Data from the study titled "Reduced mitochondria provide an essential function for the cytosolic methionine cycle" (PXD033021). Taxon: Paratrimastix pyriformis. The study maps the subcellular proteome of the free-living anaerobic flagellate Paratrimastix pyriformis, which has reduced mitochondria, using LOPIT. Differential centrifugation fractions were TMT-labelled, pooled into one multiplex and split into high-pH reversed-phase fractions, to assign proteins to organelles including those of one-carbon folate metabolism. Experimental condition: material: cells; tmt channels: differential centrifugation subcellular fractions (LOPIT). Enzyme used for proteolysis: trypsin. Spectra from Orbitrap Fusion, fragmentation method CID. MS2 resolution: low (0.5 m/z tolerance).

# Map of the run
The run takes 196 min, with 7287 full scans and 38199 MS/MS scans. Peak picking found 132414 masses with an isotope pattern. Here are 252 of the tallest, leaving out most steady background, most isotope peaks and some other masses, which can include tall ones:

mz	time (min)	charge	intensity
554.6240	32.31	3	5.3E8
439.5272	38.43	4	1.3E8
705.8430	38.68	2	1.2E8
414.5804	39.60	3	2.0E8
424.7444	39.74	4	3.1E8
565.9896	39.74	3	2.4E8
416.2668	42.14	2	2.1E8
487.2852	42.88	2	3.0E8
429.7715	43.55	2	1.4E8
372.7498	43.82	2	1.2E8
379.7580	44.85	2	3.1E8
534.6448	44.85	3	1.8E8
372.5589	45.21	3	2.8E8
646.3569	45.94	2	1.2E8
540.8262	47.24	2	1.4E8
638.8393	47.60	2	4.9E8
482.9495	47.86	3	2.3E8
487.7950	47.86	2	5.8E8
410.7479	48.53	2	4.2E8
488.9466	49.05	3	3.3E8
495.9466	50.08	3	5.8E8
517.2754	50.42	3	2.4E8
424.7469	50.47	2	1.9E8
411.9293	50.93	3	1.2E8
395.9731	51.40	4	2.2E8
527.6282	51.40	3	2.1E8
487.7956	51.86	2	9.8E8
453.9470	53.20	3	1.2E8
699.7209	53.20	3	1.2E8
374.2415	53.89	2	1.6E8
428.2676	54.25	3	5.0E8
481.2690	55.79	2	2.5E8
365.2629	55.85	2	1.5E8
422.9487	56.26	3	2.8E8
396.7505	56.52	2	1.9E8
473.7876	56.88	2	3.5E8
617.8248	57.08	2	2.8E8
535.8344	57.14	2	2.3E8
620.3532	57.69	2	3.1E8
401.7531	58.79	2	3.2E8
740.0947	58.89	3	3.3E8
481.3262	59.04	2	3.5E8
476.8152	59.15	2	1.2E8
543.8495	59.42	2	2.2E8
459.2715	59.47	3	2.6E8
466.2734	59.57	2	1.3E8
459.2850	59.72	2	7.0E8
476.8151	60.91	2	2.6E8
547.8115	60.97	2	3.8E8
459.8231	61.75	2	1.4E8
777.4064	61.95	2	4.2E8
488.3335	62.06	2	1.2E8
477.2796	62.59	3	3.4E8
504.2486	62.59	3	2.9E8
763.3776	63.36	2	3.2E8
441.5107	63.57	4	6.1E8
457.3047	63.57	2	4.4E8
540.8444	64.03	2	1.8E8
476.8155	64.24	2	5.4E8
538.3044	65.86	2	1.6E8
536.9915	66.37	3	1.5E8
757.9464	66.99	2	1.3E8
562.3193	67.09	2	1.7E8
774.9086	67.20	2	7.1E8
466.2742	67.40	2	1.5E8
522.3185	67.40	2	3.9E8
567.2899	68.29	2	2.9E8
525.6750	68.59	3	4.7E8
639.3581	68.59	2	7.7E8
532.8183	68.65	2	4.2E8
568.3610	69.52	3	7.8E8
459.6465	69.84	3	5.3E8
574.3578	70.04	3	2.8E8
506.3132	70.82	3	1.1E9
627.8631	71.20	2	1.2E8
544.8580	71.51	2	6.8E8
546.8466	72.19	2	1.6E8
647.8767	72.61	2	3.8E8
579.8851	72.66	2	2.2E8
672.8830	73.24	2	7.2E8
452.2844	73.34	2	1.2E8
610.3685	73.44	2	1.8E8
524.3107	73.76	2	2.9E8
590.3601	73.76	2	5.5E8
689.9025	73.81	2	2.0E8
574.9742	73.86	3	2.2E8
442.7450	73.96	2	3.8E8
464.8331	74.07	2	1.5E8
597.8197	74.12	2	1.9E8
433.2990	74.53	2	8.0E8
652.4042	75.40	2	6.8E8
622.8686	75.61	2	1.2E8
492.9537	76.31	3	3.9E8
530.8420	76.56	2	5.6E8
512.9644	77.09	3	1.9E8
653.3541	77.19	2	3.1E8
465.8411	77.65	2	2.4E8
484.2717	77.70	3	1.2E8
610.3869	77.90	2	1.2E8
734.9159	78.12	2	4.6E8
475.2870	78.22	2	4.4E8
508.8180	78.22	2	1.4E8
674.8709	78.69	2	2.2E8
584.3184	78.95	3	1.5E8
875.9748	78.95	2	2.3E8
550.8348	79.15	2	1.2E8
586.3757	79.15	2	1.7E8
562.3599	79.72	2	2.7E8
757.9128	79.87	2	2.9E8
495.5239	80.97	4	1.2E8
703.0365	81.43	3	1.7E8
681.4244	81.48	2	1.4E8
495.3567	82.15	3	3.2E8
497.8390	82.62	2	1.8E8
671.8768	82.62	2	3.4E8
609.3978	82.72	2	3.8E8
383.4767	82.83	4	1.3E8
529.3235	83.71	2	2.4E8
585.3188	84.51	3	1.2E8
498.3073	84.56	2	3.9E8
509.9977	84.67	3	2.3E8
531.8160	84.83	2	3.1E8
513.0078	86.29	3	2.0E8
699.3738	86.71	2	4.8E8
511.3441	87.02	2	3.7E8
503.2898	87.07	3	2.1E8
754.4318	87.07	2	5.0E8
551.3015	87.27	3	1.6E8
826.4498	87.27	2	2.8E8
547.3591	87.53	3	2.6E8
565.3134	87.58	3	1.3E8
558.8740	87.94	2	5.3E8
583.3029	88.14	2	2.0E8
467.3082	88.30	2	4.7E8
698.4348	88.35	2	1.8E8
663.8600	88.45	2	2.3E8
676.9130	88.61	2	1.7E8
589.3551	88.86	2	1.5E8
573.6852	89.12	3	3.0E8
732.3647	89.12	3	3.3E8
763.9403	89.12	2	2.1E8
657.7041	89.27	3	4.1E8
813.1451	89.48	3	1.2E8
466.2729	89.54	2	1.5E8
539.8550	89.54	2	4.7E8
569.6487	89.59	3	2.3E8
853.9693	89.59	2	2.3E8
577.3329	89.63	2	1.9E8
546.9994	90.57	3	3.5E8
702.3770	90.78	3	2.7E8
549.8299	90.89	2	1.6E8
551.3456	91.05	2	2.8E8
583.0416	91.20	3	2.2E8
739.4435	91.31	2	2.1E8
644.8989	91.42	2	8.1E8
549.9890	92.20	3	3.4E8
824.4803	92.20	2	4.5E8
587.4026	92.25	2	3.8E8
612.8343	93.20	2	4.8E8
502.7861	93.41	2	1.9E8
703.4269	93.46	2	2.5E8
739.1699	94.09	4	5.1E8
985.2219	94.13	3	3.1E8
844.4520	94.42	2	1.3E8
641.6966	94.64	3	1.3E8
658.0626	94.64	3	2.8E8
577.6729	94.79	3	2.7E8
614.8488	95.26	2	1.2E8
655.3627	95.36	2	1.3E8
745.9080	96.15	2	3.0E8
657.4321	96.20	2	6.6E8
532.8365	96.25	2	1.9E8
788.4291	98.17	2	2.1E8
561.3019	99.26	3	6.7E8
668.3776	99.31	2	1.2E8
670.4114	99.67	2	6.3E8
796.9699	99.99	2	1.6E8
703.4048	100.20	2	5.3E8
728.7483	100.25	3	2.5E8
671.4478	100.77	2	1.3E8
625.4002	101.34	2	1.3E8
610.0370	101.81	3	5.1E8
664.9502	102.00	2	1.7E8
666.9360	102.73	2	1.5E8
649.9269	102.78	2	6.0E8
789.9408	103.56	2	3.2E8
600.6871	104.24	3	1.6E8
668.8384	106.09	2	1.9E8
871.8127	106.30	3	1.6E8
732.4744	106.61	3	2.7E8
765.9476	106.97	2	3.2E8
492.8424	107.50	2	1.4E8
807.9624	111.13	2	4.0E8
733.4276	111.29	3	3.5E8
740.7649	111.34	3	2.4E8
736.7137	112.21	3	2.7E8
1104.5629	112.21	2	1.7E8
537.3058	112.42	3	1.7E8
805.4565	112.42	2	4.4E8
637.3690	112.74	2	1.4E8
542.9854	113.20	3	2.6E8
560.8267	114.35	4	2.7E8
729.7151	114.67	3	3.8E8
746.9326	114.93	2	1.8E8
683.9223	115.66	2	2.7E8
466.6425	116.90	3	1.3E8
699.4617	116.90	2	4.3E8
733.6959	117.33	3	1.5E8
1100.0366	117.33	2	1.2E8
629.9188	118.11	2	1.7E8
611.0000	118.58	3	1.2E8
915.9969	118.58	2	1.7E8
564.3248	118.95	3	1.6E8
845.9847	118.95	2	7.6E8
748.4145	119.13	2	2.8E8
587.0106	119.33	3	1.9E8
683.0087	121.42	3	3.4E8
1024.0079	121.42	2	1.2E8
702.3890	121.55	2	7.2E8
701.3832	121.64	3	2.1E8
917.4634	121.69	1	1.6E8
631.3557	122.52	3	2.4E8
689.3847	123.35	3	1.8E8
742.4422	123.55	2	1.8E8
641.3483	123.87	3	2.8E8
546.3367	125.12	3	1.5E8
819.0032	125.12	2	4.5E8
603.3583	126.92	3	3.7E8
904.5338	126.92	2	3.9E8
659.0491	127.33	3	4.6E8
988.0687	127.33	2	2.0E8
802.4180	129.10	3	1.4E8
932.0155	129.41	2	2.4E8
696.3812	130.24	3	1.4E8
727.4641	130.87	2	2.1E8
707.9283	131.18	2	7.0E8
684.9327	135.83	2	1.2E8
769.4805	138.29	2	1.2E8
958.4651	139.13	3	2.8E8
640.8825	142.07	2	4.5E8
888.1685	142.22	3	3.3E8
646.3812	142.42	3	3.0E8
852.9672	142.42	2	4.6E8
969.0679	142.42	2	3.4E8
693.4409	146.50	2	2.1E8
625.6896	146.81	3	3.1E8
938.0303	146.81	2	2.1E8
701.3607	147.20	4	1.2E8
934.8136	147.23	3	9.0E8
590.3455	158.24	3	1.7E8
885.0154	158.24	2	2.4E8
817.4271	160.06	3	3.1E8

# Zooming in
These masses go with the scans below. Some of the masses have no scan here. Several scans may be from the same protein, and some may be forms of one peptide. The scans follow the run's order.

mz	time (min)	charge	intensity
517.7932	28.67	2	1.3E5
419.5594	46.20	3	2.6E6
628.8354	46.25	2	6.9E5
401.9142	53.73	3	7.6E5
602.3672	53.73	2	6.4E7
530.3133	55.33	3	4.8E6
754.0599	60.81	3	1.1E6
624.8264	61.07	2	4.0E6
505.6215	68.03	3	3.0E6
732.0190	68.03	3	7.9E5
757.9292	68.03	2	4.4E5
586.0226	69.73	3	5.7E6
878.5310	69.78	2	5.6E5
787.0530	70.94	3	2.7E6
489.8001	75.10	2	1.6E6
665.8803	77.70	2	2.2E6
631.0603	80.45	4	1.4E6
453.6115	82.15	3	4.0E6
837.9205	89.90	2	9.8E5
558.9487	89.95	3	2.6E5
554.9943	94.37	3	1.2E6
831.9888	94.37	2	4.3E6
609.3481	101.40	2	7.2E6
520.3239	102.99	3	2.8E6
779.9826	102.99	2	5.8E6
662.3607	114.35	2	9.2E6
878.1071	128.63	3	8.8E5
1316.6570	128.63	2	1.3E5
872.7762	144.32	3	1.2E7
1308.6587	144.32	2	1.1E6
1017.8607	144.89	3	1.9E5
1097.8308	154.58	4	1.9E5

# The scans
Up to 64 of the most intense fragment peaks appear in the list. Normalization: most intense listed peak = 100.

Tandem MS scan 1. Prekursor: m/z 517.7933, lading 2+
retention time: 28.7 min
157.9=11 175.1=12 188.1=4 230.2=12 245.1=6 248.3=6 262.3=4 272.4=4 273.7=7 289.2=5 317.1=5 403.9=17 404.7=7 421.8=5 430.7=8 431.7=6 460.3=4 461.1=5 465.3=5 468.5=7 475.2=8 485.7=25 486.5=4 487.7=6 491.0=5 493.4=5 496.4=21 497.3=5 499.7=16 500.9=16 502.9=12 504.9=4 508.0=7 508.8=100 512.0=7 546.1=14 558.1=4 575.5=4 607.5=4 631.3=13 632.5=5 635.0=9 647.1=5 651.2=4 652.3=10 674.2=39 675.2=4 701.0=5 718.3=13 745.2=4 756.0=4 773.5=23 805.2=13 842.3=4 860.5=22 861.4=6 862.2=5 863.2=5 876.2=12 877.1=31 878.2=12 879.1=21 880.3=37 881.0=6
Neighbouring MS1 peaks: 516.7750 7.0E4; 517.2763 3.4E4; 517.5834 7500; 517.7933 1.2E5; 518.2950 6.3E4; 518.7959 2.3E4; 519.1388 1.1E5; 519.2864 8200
Rank 1: (tmt)-SSAAQVSR
Estimated confidence: 99%
Fragment assignments: y1 at 175.1 | y6 at 631.3 | y7 at 718.3 | b1 at 317.1 | b2 at 403.9 | b3 at 475.2 | b4 at 546.1 | b5 at 674.2 | b6 at 773.5 | b7 at 860.5 | b7-H2O at 842.3 | a1 at 289.2 | precursor-H2O²⁺ at 508.8 | b5+i at 675.2 | b7+i at 861.4

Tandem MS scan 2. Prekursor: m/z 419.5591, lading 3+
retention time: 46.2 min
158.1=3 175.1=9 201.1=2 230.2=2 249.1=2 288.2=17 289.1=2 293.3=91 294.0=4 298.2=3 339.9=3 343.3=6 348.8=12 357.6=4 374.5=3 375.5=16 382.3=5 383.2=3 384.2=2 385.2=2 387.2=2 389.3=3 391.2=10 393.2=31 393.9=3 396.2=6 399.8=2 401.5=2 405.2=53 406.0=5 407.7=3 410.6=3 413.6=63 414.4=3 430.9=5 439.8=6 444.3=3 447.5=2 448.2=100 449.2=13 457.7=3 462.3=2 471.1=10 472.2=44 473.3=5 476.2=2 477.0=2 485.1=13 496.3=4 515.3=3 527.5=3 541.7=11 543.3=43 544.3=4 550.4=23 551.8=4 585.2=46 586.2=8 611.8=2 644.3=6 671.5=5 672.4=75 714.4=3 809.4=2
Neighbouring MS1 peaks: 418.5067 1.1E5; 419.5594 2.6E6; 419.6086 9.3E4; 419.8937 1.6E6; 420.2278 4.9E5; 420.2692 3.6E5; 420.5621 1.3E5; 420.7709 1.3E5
Rank 1: (tmt)-LEAEHC(cam)LR
Estimated confidence: 99%
Fragment assignments: y1 at 175.1 | y2 at 288.2 | y3 at 448.2 | y4 at 585.2 | y4²⁺ at 293.3 | y5 at 714.4 | y5²⁺ at 357.6 | y6²⁺ at 393.2 | y7²⁺ at 457.7 | b1 at 343.3 | b2 at 472.2 | b3 at 543.3 | b4 at 672.4 | b5 at 809.4 | b5²⁺ at 405.2 | b6²⁺ at 485.1 | b7²⁺ at 541.7 | y1-NH3 at 158.1 | y5-H2O²⁺ at 348.8 | a2 at 444.3 | precursor-H2O³⁺ at 413.6 | y3+i at 449.2 | b2+i at 473.3 | b3+i at 544.3 | y4+i at 586.2

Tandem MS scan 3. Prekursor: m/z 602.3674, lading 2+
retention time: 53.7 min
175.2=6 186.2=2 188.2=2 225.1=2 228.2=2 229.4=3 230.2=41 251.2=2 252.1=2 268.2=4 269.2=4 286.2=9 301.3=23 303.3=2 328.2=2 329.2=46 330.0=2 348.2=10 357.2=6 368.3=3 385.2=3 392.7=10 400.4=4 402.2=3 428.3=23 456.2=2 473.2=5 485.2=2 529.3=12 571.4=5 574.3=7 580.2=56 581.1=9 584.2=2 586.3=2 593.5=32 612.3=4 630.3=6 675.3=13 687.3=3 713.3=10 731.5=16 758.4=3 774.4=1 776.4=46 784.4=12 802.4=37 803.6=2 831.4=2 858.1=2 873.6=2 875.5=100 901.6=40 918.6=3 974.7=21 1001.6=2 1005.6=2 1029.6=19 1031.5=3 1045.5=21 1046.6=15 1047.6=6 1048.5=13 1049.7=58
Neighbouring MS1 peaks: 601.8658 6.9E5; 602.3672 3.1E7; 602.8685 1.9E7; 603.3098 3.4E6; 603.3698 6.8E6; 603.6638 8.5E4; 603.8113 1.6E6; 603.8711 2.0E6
Rank 1: (tmt)-VVTTTAVQR
Estimated confidence: 99%
Fragment assignments: y1 at 175.2 | y2 at 303.3 | y3 at 402.2 | y4 at 473.2 | y5 at 574.3 | y6 at 675.3 | y7 at 776.4 | y8 at 875.5 | b1 at 329.2 | b2 at 428.3 | b3 at 529.3 | b4 at 630.3 | b5 at 731.5 | b6 at 802.4 | b7 at 901.6 | b8 at 1029.6 | y2-NH3 at 286.2 | y3-NH3 at 385.2 | y4-NH3 at 456.2 | y7-H2O at 758.4 | b5-H2O at 713.3 | b6-H2O at 784.4 | a1 at 301.3 | a2 at 400.4 | a7 at 873.6 | a8 at 1001.6 | precursor-H2O²⁺ at 593.5

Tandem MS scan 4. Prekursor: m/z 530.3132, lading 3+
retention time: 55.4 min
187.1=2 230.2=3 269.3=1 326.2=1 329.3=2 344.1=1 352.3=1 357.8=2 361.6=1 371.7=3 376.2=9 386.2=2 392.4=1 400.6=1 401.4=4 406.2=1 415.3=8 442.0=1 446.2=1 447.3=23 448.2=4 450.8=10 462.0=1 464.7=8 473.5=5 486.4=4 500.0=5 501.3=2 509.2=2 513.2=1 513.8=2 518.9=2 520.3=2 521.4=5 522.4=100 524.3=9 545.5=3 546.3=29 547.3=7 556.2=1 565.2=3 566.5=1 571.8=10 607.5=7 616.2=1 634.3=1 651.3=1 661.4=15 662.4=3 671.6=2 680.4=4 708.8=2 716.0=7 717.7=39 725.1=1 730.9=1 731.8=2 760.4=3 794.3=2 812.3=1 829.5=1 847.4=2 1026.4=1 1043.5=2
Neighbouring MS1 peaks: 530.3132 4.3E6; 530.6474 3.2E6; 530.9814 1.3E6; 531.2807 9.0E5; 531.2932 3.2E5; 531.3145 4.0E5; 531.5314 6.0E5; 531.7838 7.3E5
Rank 1: (tmt)-RPVC(cam)SVDVAK(tmt)
Estimated confidence: 99%
Fragment assignments: y1 at 376.2 | y2 at 447.3 | y3 at 546.3 | y4 at 661.4 | y5 at 760.4 | b1 at 386.2 | b6²⁺ at 464.7 | b7 at 1043.5 | b7²⁺ at 522.4 | b8²⁺ at 571.8 | b9²⁺ at 607.5 | b3-NH3 at 565.2 | precursor-H2O³⁺ at 524.3 | y2+i at 448.2 | y3+i at 547.3 | y4+i at 662.4

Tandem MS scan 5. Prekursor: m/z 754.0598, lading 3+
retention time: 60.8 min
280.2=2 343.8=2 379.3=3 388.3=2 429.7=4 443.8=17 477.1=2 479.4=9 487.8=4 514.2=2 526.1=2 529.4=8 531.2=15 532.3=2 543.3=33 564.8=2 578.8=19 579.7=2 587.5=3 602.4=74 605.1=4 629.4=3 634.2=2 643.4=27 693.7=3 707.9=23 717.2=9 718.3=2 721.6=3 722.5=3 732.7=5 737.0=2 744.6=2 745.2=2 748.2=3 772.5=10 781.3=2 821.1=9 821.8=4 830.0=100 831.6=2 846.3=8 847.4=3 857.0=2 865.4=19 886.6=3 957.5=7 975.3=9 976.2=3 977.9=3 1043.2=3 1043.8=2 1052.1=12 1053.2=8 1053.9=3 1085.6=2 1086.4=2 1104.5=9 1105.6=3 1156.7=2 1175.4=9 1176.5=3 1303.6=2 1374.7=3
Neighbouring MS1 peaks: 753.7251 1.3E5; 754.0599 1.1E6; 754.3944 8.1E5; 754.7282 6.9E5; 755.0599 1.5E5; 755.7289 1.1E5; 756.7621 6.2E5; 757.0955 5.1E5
Rank 1: (tmt)-K(tmt)VAEAQAEEEDAPQMR
Estimated confidence: 99%
Fragment assignments: y4 at 531.2 | y5 at 602.4 | y6 at 717.2 | y7 at 846.3 | y8 at 975.3 | y9 at 1104.5 | y10 at 1175.4 | y12 at 1374.7 | b1 at 587.5 | b2²⁺ at 343.8 | b3²⁺ at 379.3 | b4 at 886.6 | b4²⁺ at 443.8 | b5 at 957.5 | b6 at 1085.6 | b6²⁺ at 543.3 | b7 at 1156.7 | b7²⁺ at 578.8 | b9²⁺ at 707.9 | b10²⁺ at 772.5 | b11²⁺ at 830.0 | b12²⁺ at 865.4 | b14²⁺ at 977.9 | b11-H2O²⁺ at 821.1 | b5²⁺ or y8-H2O²⁺ at 479.4 | b8²⁺ or y11-H2O²⁺ at 643.4 | y4+i at 532.3 | y6+i at 718.3 | y7+i at 847.4 | y8+i at 976.2 | y9+i at 1105.6 | y10+i at 1176.5

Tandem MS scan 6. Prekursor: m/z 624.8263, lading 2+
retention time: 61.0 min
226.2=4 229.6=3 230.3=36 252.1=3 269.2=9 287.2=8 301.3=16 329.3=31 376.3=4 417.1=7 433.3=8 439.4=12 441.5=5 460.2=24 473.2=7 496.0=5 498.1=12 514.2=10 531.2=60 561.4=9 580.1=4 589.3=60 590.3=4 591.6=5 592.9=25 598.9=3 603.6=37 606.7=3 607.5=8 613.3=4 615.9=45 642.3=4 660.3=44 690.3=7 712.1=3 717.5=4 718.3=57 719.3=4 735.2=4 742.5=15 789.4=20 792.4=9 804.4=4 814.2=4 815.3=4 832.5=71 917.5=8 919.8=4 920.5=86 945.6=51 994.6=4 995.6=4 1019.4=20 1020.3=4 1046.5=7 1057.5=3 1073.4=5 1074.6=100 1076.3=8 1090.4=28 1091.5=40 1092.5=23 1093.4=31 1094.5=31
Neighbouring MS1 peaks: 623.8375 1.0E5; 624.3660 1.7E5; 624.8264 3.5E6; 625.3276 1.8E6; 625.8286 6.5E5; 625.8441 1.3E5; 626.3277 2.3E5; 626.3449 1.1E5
Rank 1: (tmt)-VMEENIER
Estimated confidence: 99%
Fragment assignments: y3 at 417.1 | y4 at 531.2 | y5 at 660.3 | y6 at 789.4 | y7 at 920.5 | b1 at 329.3 | b2 at 460.2 | b3 at 589.3 | b4 at 718.3 | b5 at 832.5 | b6 at 945.6 | b7 at 1074.6 | y2-NH3 at 287.2 | y4-NH3 at 514.2 | y5-H2O at 642.3 | b7-NH3 at 1057.5 | a1 at 301.3 | a3 at 561.4 | a6 at 917.5 | a7 at 1046.5 | precursor-H2O²⁺ at 615.9 | b3+i at 590.3 | b4+i at 719.3

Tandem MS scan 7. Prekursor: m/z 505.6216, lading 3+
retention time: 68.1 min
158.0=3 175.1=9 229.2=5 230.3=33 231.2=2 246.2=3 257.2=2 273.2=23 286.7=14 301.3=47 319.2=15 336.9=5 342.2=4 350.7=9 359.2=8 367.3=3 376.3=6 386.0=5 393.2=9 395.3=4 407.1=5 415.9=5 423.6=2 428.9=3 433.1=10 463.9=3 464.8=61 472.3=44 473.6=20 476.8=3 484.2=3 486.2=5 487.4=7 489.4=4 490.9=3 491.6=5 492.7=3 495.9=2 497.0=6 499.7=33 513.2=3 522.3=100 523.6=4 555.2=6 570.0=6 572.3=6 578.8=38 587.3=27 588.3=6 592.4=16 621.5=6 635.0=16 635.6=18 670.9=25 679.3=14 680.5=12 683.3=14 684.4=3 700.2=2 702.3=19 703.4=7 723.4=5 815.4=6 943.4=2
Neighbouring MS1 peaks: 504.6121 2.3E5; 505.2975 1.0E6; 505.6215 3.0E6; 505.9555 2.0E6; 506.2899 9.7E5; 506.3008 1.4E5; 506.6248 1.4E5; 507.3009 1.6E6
Rank 1: (tmt)-RGEQIDDLIAR
Estimated confidence: 99%
Fragment assignments: y1 at 175.1 | y2 at 246.2 | y3 at 359.2 | y4 at 472.3 | y5 at 587.3 | y6 at 702.3 | y7 at 815.4 | y8 at 943.4 | b3 at 572.3 | b3²⁺ at 286.7 | b4²⁺ at 350.7 | b6²⁺ at 464.8 | b7²⁺ at 522.3 | b8²⁺ at 578.8 | b9²⁺ at 635.6 | b10²⁺ at 670.9 | b4-NH3 at 683.3 | precursor-H2O³⁺ at 499.7 | y5+i at 588.3 | y6+i at 703.4

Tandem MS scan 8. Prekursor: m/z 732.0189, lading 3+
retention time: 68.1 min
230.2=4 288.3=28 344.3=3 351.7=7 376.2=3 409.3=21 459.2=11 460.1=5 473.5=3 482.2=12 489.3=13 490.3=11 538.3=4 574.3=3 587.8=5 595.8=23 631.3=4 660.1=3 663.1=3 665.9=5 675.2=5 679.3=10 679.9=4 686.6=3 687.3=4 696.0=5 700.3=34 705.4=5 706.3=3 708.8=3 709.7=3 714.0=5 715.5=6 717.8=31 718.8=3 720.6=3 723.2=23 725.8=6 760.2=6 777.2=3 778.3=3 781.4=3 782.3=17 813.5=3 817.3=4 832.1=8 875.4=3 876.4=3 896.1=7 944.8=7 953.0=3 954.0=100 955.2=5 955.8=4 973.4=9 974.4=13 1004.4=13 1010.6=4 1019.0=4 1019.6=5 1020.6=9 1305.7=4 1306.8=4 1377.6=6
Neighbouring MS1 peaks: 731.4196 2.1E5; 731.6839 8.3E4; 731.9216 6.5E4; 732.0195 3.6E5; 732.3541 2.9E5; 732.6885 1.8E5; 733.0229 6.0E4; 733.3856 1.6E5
Rank 1: (tmt)-K(tmt)DDEEDEDEVEDLR
Estimated confidence: 99%
Fragment assignments: y2 at 288.3 | y5 at 631.3 | y7 at 875.4 | y8 at 1004.4 | y11 at 1377.6 | b2²⁺ at 351.7 | b3 at 817.3 | b3²⁺ at 409.3 | b5²⁺ at 538.3 | b6²⁺ at 595.8 | b8²⁺ at 717.8 | b9²⁺ at 782.3 | b10²⁺ at 832.1 | b12²⁺ at 954.0 | b13²⁺ at 1010.6

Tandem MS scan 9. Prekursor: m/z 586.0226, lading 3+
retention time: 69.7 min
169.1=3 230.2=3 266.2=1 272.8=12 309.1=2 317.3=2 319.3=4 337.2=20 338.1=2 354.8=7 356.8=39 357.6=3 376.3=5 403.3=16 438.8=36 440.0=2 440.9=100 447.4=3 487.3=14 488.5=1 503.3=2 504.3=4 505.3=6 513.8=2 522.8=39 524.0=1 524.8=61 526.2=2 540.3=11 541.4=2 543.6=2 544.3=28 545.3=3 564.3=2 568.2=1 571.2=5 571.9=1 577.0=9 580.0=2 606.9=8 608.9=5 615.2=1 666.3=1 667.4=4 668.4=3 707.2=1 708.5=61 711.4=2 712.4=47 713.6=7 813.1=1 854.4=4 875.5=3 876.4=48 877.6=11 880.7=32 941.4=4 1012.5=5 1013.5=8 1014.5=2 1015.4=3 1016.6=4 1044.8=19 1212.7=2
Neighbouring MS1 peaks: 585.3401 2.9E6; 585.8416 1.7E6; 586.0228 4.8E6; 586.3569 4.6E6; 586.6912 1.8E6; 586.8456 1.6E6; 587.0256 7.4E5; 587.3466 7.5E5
Rank 1: (tmt)-AAPAPAPAPAPAPAK(tmt)
Estimated confidence: 99%
Fragment assignments: y1 at 376.3 | y2 at 447.4 | y3 at 544.3 | y3²⁺ at 272.8 | y5 at 712.4 | y5²⁺ at 356.8 | y7 at 880.7 | y7²⁺ at 440.9 | y9²⁺ at 524.8 | y11²⁺ at 608.9 | b4 at 540.3 | b6 at 708.5 | b7²⁺ at 403.3 | b8 at 876.4 | b8²⁺ at 438.8 | b9²⁺ at 487.3 | b10 at 1044.8 | b10²⁺ at 522.8 | b12 at 1212.7 | b12²⁺ at 606.9 | b4+i at 541.4 | y3+i at 545.3 | b8+i at 877.6

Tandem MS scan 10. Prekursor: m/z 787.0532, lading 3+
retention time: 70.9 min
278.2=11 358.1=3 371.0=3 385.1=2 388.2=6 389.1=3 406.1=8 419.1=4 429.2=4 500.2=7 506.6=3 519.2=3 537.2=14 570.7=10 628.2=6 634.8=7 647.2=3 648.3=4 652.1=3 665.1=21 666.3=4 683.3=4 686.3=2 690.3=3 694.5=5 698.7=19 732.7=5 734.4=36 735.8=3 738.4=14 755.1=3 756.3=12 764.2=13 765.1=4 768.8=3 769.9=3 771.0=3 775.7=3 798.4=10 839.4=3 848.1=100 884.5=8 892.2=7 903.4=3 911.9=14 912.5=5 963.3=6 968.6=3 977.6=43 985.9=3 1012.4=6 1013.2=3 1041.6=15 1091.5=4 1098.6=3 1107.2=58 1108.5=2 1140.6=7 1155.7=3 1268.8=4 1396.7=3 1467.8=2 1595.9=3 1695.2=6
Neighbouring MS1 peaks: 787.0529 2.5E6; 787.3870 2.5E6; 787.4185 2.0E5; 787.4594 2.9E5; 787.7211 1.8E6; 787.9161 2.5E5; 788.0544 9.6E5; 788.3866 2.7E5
Rank 1: (tmt)-QAAQQQQQQQAQVQMQMQ
Estimated confidence: 99%
Fragment assignments: y2 at 278.2 | y3 at 406.1 | y4 at 537.2 | y5 at 665.1 | y6 at 764.2 | y7 at 892.2 | y8 at 963.3 | y9 at 1091.5 | b1 at 358.1 | b2 at 429.2 | b3 at 500.2 | b4 at 628.2 | b5 at 756.3 | b6 at 884.5 | b7 at 1012.4 | b8 at 1140.6 | b8²⁺ at 570.7 | b9²⁺ at 634.8 | b10 at 1396.7 | b10²⁺ at 698.7 | b11 at 1467.8 | b11²⁺ at 734.4 | b12 at 1595.9 | b12²⁺ at 798.4 | b13²⁺ at 848.1 | b14²⁺ at 911.9 | b15²⁺ at 977.6 | b16²⁺ at 1041.6 | b17²⁺ at 1107.2 | y3-H2O at 388.2 | y4-H2O at 519.2 | y5-H2O at 647.2 | b5-H2O at 738.4 | b15-H2O²⁺ at 968.6 | y5+i at 666.3 | y6+i at 765.1 | b7+i at 1013.2

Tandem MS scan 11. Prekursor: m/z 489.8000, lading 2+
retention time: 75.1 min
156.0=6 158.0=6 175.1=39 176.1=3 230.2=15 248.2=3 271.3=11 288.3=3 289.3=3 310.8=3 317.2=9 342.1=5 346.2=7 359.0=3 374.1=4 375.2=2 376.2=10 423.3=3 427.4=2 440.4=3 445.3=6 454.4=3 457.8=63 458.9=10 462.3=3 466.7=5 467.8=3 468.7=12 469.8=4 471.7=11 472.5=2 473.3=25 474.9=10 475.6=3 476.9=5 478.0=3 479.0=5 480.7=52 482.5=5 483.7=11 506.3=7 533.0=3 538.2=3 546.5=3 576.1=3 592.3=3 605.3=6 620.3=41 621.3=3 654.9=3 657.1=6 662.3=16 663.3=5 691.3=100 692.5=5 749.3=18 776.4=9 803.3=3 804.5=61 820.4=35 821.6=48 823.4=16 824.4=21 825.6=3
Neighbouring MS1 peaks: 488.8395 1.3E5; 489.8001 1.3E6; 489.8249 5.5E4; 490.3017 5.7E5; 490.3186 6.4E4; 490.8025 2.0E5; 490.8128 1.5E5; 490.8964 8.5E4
Rank 1: (tmt)-SGVFAIR
Estimated confidence: 99%
Fragment assignments: y1 at 175.1 | y2 at 288.3 | y4 at 506.3 | y5 at 605.3 | y6 at 662.3 | b1 at 317.2 | b2 at 374.1 | b3 at 473.3 | b4 at 620.3 | b5 at 691.3 | b6 at 804.5 | a2 at 346.2 | a3 at 445.3 | a6 at 776.4 | precursor-H2O²⁺ at 480.7 | b4+i at 621.3 | y6+i at 663.3

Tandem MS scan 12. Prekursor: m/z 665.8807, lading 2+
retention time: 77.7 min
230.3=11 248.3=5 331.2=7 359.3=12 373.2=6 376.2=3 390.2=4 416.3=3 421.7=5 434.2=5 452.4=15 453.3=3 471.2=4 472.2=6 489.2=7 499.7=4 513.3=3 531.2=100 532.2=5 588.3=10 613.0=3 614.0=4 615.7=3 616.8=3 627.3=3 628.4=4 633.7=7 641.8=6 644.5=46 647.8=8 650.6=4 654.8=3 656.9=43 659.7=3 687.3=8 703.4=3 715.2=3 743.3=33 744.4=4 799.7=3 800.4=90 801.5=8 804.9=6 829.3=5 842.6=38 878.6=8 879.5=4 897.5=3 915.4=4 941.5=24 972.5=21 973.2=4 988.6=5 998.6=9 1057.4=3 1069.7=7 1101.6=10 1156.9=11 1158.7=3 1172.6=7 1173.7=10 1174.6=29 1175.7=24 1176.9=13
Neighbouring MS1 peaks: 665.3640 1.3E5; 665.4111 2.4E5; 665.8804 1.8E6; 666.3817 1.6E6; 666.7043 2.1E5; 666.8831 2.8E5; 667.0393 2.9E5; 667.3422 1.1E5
Rank 1: (tmt)-EGDLVVVGASR
Estimated confidence: 99%
Fragment assignments: y4 at 390.2 | y5 at 489.2 | y6 at 588.3 | y7 at 687.3 | y8 at 800.4 | y9 at 915.4 | y10 at 972.5 | b1 at 359.3 | b2 at 416.3 | b3 at 531.2 | b4 at 644.5 | b5 at 743.3 | b6 at 842.6 | b7 at 941.5 | b8 at 998.6 | b9 at 1069.7 | y4-NH3 at 373.2 | y5-H2O at 471.2 | y5-NH3 at 472.2 | y9-H2O at 897.5 | b3-H2O at 513.3 | a1 at 331.2 | precursor-H2O²⁺ at 656.9 | b3+i at 532.2 | b5+i at 744.4 | y8+i at 801.5

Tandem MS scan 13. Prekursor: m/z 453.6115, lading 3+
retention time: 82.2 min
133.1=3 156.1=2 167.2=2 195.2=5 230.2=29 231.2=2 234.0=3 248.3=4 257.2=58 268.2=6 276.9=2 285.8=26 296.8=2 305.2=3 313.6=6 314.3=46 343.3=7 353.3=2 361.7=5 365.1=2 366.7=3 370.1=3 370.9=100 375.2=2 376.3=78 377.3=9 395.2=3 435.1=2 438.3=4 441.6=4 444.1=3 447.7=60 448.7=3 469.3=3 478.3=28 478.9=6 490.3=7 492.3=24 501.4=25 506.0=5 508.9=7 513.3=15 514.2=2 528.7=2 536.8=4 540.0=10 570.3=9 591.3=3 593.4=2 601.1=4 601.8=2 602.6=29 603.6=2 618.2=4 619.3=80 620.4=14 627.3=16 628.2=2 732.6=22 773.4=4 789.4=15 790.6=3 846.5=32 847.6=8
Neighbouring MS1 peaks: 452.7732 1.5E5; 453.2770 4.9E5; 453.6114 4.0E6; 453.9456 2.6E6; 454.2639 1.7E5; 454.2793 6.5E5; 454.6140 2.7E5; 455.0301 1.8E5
Rank 1: (tmt)-IFELGGHK(tmt)
Estimated confidence: 99%
Fragment assignments: y1 at 376.3 | y2 at 513.3 | y2²⁺ at 257.2 | y3 at 570.3 | y3²⁺ at 285.8 | y4 at 627.3 | y4²⁺ at 314.3 | y5²⁺ at 370.9 | y7²⁺ at 508.9 | b1 at 343.3 | b2 at 490.3 | b3 at 619.3 | b4²⁺ at 366.7 | b5 at 789.4 | b5²⁺ at 395.2 | b6 at 846.5 | b7²⁺ at 492.3 | precursor-H2O³⁺ at 447.7 | y1+i at 377.3 | y2+i at 514.2 | b3+i at 620.4 | y4+i at 628.2 | b5+i at 790.6 | b6+i at 847.6

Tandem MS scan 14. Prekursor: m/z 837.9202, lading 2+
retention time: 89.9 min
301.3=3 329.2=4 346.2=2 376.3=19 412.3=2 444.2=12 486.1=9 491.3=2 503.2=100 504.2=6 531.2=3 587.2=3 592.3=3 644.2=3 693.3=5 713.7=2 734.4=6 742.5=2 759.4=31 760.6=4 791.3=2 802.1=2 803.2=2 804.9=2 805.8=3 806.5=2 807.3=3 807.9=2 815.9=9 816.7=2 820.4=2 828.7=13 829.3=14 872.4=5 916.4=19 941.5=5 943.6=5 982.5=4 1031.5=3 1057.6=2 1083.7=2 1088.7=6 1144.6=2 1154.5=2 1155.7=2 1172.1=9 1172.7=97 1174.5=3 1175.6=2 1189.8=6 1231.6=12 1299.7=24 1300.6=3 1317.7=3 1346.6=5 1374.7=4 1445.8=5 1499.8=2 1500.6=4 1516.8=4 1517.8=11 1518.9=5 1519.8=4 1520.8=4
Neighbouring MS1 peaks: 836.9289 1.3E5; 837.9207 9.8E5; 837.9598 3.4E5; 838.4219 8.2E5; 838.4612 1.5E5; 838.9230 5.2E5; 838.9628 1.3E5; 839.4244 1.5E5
Rank 1: (tmt)-VDSLDIANDPAC(cam)R
Estimated confidence: 99%
Fragment assignments: y7 at 803.2 | y8 at 916.4 | y9 at 1031.5 | y11 at 1231.6 | y12 at 1346.6 | b1 at 329.2 | b2 at 444.2 | b3 at 531.2 | b4 at 644.2 | b5 at 759.4 | b6 at 872.4 | b7 at 943.6 | b8 at 1057.6 | b9 at 1172.7 | b12 at 1500.6 | y4-NH3 at 486.1 | b9-NH3 at 1155.7 | a1 at 301.3 | y4 or a3 at 503.2 | precursor-H2O²⁺ at 828.7

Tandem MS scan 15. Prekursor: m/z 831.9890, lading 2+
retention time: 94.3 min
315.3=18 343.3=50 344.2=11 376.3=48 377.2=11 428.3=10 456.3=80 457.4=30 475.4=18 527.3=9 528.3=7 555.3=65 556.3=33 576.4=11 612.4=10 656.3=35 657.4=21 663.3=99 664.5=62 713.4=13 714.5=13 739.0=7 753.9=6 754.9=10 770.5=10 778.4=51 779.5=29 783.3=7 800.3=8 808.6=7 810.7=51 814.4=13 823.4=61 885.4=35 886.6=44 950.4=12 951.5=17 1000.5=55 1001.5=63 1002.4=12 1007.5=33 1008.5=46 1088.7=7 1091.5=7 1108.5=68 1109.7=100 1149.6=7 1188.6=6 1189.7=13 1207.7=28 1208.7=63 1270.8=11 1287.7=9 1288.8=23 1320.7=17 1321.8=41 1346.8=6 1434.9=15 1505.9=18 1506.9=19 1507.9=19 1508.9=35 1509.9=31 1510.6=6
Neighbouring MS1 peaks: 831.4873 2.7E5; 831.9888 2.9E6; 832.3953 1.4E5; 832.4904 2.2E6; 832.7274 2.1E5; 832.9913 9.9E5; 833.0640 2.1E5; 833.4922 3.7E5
Rank 1: (tmt)-LLVTGGDDSTVK(tmt)
Estimated confidence: 99%
Fragment assignments: y1 at 376.3 | y2 at 475.4 | y3 at 576.4 | y4 at 663.3 | y5 at 778.4 | y7 at 950.4 | y8 at 1007.5 | y9 at 1108.5 | y10 at 1207.7 | y11 at 1320.7 | b1 at 343.3 | b2 at 456.3 | b3 at 555.3 | b4 at 656.3 | b5 at 713.4 | b6 at 770.5 | b7 at 885.4 | b8 at 1000.5 | b10 at 1188.6 | b11 at 1287.7 | y9-NH3 at 1091.5 | a1 at 315.3 | a2 at 428.3 | a3 at 527.3 | y1+i at 377.2 | b2+i at 457.4 | y5+i at 779.5

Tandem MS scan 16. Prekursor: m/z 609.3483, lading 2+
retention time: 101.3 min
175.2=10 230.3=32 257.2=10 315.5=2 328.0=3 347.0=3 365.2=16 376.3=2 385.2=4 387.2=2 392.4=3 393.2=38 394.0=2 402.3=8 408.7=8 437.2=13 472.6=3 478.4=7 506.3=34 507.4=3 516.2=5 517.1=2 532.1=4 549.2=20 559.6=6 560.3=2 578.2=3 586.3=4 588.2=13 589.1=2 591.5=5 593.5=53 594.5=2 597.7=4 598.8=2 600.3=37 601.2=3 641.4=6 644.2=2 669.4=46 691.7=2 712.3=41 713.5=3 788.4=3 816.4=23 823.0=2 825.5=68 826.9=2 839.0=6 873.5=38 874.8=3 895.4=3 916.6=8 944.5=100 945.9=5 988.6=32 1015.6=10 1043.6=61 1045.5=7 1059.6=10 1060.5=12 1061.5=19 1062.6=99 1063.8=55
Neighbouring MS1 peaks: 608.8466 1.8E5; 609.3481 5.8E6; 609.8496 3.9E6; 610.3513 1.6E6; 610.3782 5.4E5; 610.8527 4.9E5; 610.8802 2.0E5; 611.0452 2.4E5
Rank 1: (tmt)-YLYFGAVR
Estimated confidence: 99%
Fragment assignments: y1 at 175.2 | y4 at 402.3 | y5 at 549.2 | y6 at 712.3 | y7 at 825.5 | b1 at 393.2 | b2 at 506.3 | b3 at 669.4 | b4 at 816.4 | b5 at 873.5 | b6 at 944.5 | b7 at 1043.6 | y2-NH3 at 257.2 | y4-NH3 at 385.2 | a1 at 365.2 | a2 at 478.4 | a3 at 641.4 | a6 at 916.6 | a7 at 1015.6 | precursor-H2O²⁺ at 600.3 | b1+i at 394.0 | b2+i at 507.4

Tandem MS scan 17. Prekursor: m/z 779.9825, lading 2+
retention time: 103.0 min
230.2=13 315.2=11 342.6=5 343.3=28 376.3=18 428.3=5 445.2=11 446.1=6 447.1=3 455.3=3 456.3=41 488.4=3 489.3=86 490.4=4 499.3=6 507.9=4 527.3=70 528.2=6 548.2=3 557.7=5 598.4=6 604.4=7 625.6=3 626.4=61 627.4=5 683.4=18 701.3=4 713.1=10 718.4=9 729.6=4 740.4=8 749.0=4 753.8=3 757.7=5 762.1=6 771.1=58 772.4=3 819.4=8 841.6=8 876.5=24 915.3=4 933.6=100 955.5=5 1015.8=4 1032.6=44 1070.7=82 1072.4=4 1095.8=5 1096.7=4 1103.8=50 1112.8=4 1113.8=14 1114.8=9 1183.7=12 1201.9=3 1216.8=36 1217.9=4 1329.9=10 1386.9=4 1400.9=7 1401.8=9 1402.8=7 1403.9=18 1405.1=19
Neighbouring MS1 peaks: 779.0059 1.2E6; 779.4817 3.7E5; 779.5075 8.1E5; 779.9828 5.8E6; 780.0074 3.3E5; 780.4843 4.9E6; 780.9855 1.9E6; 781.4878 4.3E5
Rank 1: (tmt)-LLAVGGTNDLK(tmt)
Estimated confidence: 99%
Fragment assignments: y1 at 376.3 | y2 at 489.3 | y3 at 604.4 | y4 at 718.4 | y5 at 819.4 | y6 at 876.5 | y7 at 933.6 | y8 at 1032.6 | y9 at 1103.8 | y10 at 1216.8 | b1 at 343.3 | b2 at 456.3 | b3 at 527.3 | b4 at 626.4 | b5 at 683.4 | b6 at 740.4 | b7 at 841.6 | b8 at 955.5 | b9 at 1070.7 | b10 at 1183.7 | y4-NH3 at 701.3 | a1 at 315.2 | a2 at 428.3 | a3 at 499.3 | a4 at 598.4 | precursor-H2O²⁺ at 771.1 | y2+i at 490.4 | b3+i at 528.2 | b4+i at 627.4 | y10+i at 1217.9

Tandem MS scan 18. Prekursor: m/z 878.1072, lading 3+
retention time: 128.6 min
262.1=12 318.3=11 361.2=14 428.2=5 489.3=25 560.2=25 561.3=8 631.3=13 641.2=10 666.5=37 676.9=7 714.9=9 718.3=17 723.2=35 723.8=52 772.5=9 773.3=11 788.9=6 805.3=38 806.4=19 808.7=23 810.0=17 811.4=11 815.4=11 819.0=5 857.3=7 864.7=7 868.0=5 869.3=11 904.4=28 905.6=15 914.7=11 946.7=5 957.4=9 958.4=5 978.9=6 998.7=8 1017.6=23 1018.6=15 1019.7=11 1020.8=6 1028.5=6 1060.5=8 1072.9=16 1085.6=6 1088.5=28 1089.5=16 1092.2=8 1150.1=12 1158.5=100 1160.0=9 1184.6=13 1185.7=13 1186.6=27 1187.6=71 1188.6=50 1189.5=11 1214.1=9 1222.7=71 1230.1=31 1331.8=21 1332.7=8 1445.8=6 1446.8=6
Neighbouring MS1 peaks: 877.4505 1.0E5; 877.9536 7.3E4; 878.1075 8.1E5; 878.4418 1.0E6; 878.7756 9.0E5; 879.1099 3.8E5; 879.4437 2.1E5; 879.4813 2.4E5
Rank 1: (ac)-M(ox)QPVYQVIAVNPSQDVSSAAQVSR
Estimated confidence: 99%
Fragment assignments: y2 at 262.1 | y3 at 361.2 | y4 at 489.3 | y5 at 560.2 | y6 at 631.3 | y7 at 718.3 | y13 at 1331.8 | y13²⁺ at 666.5 | y14 at 1445.8 | y14²⁺ at 723.8 | y15²⁺ at 773.3 | y16²⁺ at 808.7 | y22²⁺ at 1158.5 | b8 at 1017.6 | b9 at 1088.5 | b10 at 1187.6 | b20²⁺ at 1072.9 | b6 or y8 at 805.3 | b7 or y9 at 904.4 | y18²⁺ or b16²⁺ at 914.7 | y5+i at 561.3 | b8+i at 1018.6 | b9+i at 1089.5 | b10+i at 1188.6 | y13+i at 1332.7 | y14+i at 1446.8

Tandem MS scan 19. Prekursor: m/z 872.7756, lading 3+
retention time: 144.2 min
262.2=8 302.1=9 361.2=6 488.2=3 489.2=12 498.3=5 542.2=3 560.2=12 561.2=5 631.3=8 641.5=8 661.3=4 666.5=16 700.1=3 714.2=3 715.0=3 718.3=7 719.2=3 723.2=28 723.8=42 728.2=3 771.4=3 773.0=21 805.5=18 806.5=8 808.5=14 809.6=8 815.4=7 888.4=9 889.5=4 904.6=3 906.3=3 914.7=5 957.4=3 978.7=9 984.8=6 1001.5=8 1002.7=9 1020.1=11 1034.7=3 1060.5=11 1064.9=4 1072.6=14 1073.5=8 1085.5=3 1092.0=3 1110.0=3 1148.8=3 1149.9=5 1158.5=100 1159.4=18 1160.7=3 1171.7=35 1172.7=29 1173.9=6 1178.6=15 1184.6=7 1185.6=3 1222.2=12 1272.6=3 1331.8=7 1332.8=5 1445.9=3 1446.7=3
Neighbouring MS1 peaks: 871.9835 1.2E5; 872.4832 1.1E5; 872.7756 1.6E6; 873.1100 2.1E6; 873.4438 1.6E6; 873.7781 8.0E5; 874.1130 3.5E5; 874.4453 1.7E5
Compared with scan 18, this peptide measures about 15.99 Da lighter. Recurring here: scan 18's y7, y13, y13²⁺, y14, y14²⁺, y15²⁺, y16²⁺ and y22²⁺. Moved by the same mass: scan 18's b8 to 1001.5, b9 to 1072.6, b10 to 1171.7.
Rank 1: (ac)-MQPVYQVIAVNPSQDVSSAAQVSR
Estimated confidence: 99%
Fragment assignments: y2 at 262.2 | y3 at 361.2 | y4 at 489.2 | y5 at 560.2 | y6 at 631.3 | y7 at 718.3 | y8 at 805.5 | y9 at 904.6 | y13 at 1331.8 | y13²⁺ at 666.5 | y14 at 1445.9 | y14²⁺ at 723.8 | y15²⁺ at 773.0 | y16²⁺ at 808.5 | y18²⁺ at 914.7 | y19²⁺ at 978.7 | y20²⁺ at 1060.5 | y22²⁺ at 1158.5 | b2 at 302.1 | b4 at 498.3 | b5 at 661.3 | b7 at 888.4 | b8 at 1001.5 | b9 at 1072.6 | b10 at 1171.7 | b6-H2O at 771.4 | b19-H2O²⁺ at 1020.1 | y5+i at 561.2 | y7+i at 719.2 | y8+i at 806.5 | b7+i at 889.5 | b9+i at 1073.5 | b10+i at 1172.7 | y13+i at 1332.8 | y14+i at 1446.7

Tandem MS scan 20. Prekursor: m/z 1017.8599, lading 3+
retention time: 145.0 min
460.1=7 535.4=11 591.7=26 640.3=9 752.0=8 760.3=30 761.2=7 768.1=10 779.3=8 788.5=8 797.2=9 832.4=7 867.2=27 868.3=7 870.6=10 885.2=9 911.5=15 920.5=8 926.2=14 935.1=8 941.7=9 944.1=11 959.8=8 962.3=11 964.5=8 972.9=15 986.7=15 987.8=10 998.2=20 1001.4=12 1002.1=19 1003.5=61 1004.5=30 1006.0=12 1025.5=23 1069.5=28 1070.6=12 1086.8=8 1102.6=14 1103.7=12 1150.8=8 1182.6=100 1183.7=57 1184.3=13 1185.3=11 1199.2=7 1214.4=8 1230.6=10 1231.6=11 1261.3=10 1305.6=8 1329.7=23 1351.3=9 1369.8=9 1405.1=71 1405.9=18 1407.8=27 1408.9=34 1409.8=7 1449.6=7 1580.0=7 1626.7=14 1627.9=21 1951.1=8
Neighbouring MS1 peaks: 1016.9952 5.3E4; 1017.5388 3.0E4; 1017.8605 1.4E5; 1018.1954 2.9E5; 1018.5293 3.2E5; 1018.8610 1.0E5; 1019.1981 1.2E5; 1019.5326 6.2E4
Rank 1: (tmt)-QQQQQAQLPQPAFVQVPQGFMAQPQ
Estimated confidence: 90%
Fragment assignments: y9 at 1003.5 | y10 at 1102.6 | y11 at 1230.6 | y12 at 1329.7 | b7 at 1069.5 | b7²⁺ at 535.4 | b8 at 1182.6 | b10 at 1407.8 | b12²⁺ at 788.5 | b14²⁺ at 911.5 | b16²⁺ at 1025.5 | b21²⁺ at 1305.6 | b23²⁺ at 1405.1 | y7-H2O at 760.3 | b12-H2O²⁺ at 779.3 | y7-H2O+i at 761.2 | y9+i at 1004.5 | b7+i at 1070.6 | y10+i at 1103.7 | b8+i at 1183.7

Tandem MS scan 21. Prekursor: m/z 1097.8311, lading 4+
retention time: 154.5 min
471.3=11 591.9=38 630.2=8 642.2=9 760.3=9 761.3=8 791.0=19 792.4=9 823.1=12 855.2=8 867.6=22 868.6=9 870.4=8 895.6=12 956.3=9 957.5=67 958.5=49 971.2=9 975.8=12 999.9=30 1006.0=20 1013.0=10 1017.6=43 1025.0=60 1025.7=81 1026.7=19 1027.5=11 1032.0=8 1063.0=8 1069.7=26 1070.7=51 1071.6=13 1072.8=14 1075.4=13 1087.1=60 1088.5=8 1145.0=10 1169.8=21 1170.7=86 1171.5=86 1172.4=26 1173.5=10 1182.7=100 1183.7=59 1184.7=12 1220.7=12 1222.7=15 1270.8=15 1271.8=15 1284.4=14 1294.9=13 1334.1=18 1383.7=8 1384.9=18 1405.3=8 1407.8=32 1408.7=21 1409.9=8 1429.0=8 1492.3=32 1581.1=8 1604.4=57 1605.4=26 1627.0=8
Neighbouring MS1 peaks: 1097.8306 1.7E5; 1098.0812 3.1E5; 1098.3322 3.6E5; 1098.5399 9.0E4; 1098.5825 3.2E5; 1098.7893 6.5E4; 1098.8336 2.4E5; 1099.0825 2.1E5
Compared with scan 20, this peptide measures about 1336.74 Da heavier. Shared peaks include that scan's b7, b8 and b10.
Rank 1: (tmt)-QQQQQAQLPQPAFVQVPQGFMAQPQSVVLPVMQQAQR
Estimated confidence: 90%
Fragment assignments: y8 at 957.5 | y9 at 1070.7 | y10 at 1169.8 | y15²⁺ at 855.2 | y17²⁺ at 956.3 | y21²⁺ at 1170.7 | y23²⁺ at 1284.4 | y24²⁺ at 1334.1 | b5 at 870.4 | b7 at 1069.7 | b8 at 1182.7 | b8²⁺ at 591.9 | b10 at 1407.8 | b15²⁺ at 975.8 | y8+i at 958.5 | y9+i at 1071.6 | b8+i at 1183.7 | b10+i at 1408.7

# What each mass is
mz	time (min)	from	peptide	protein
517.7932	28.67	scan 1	(tmt)-SSAAQVSR	Uncharacterized protein (A0ABQ8UHU9)
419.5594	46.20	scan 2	(tmt)-LEAEHC(cam)LR	Peptidyl-Asp metallopeptidase (A0ABQ8U8Y9)
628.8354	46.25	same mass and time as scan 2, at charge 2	(tmt)-LEAEHC(cam)LR	Peptidyl-Asp metallopeptidase (A0ABQ8U8Y9)
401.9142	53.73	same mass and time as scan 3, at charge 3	(tmt)-VVTTTAVQR	Uncharacterized protein (A0ABQ8UHU9)
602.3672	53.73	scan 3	(tmt)-VVTTTAVQR	Uncharacterized protein (A0ABQ8UHU9)
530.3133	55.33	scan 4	(tmt)-RPVC(cam)SVDVAK(tmt)	Ribosome biogenesis protein NSA1 (A0ABQ8UCK6)
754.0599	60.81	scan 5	(tmt)-K(tmt)VAEAQAEEEDAPQMR	Periodic tryptophan protein 1 (A0ABQ8UIM8)
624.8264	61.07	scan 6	(tmt)-VMEENIER	Synaptobrevin YKT6 (A0ABQ8UPQ5)
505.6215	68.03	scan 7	(tmt)-RGEQIDDLIAR	Synaptobrevin YKT6 (A0ABQ8UPQ5)
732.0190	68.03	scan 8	(tmt)-K(tmt)DDEEDEDEVEDLR	Periodic tryptophan protein 1 (A0ABQ8UIM8)
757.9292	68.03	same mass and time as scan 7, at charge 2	(tmt)-RGEQIDDLIAR	Synaptobrevin YKT6 (A0ABQ8UPQ5)
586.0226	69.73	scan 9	(tmt)-AAPAPAPAPAPAPAK(tmt)	Ribosome biogenesis protein NSA1 (A0ABQ8UCK6)
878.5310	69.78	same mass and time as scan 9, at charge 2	(tmt)-AAPAPAPAPAPAPAK(tmt)	Ribosome biogenesis protein NSA1 (A0ABQ8UCK6)
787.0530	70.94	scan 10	(tmt)-QAAQQQQQQQAQVQMQMQ	Uncharacterized protein (A0ABQ8UHU9)
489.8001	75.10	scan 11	(tmt)-SGVFAIR	Peptidyl-Asp metallopeptidase (A0ABQ8U8Y9)
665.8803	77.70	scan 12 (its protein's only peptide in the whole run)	(tmt)-EGDLVVVGASR	Probable imidazolonepropionase (A0ABQ8UUS8) (rests on one peptide)
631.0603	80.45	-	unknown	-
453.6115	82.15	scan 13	(tmt)-IFELGGHK(tmt)	Pre-mRNA-splicing factor ISY1 (A0ABQ8ULX5)
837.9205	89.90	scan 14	(tmt)-VDSLDIANDPAC(cam)R	Peptidyl-Asp metallopeptidase (A0ABQ8U8Y9)
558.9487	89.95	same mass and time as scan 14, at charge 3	(tmt)-VDSLDIANDPAC(cam)R	Peptidyl-Asp metallopeptidase (A0ABQ8U8Y9)
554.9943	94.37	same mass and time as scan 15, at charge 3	(tmt)-LLVTGGDDSTVK(tmt)	Periodic tryptophan protein 1 (A0ABQ8UIM8)
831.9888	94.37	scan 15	(tmt)-LLVTGGDDSTVK(tmt)	Periodic tryptophan protein 1 (A0ABQ8UIM8)
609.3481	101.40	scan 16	(tmt)-YLYFGAVR	Pre-mRNA-splicing factor ISY1 (A0ABQ8ULX5)
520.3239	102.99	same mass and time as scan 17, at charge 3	(tmt)-LLAVGGTNDLK(tmt)	Periodic tryptophan protein 1 (A0ABQ8UIM8)
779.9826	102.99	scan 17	(tmt)-LLAVGGTNDLK(tmt)	Periodic tryptophan protein 1 (A0ABQ8UIM8)
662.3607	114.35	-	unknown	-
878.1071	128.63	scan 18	(ac)-M(ox)QPVYQVIAVNPSQDVSSAAQVSR	Uncharacterized protein (A0ABQ8UHU9)
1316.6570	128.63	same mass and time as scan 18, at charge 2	(ac)-M(ox)QPVYQVIAVNPSQDVSSAAQVSR	Uncharacterized protein (A0ABQ8UHU9)
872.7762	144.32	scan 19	(ac)-MQPVYQVIAVNPSQDVSSAAQVSR	Uncharacterized protein (A0ABQ8UHU9)
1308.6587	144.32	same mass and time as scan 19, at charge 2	(ac)-MQPVYQVIAVNPSQDVSSAAQVSR	Uncharacterized protein (A0ABQ8UHU9)
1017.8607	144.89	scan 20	(tmt)-QQQQQAQLPQPAFVQVPQGFMAQPQ	Uncharacterized protein (A0ABQ8UHU9)
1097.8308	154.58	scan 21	(tmt)-QQQQQAQLPQPAFVQVPQGFMAQPQSVVLPVMQQAQR	Uncharacterized protein (A0ABQ8UHU9)

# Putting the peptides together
- Scans 1, 3, 10, 18, 19, 20 and 21: 6 peptides of Uncharacterized protein (PAPYR_5337, A0ABQ8UHU9). These scans cover residues 1-24, 92-100, 107-124 and 150-186 of its 212 residues.
- Scans 2, 11 and 14: 3 peptides of Peptidyl-Asp metallopeptidase (PAPYR_9200, A0ABQ8U8Y9). These scans cover residues 143-150, 1049-1061 and 1235-1241 of its 2382 residues.
- Scans 4 and 9: 2 peptides of Ribosome biogenesis protein NSA1 (PAPYR_8257, A0ABQ8UCK6). These scans cover residues 286-295 and 674-688 of its 790 residues.
- Scans 5, 8, 15 and 17: 4 peptides of Periodic tryptophan protein 1 (PAPYR_5150, A0ABQ8UIM8). These scans cover residues 33-48, 100-113, 403-414 and 448-458 of its 497 residues.
- Scans 6 and 7: 2 peptides of Synaptobrevin YKT6 (PAPYR_2603, A0ABQ8UPQ5). These scans cover residues 156-163 and 167-177 of its 202 residues.
- Scans 13 and 16: 2 peptides of Pre-mRNA-splicing factor ISY1 (PAPYR_3572, A0ABQ8ULX5). These scans cover residues 92-99 and 109-116 of its 306 residues.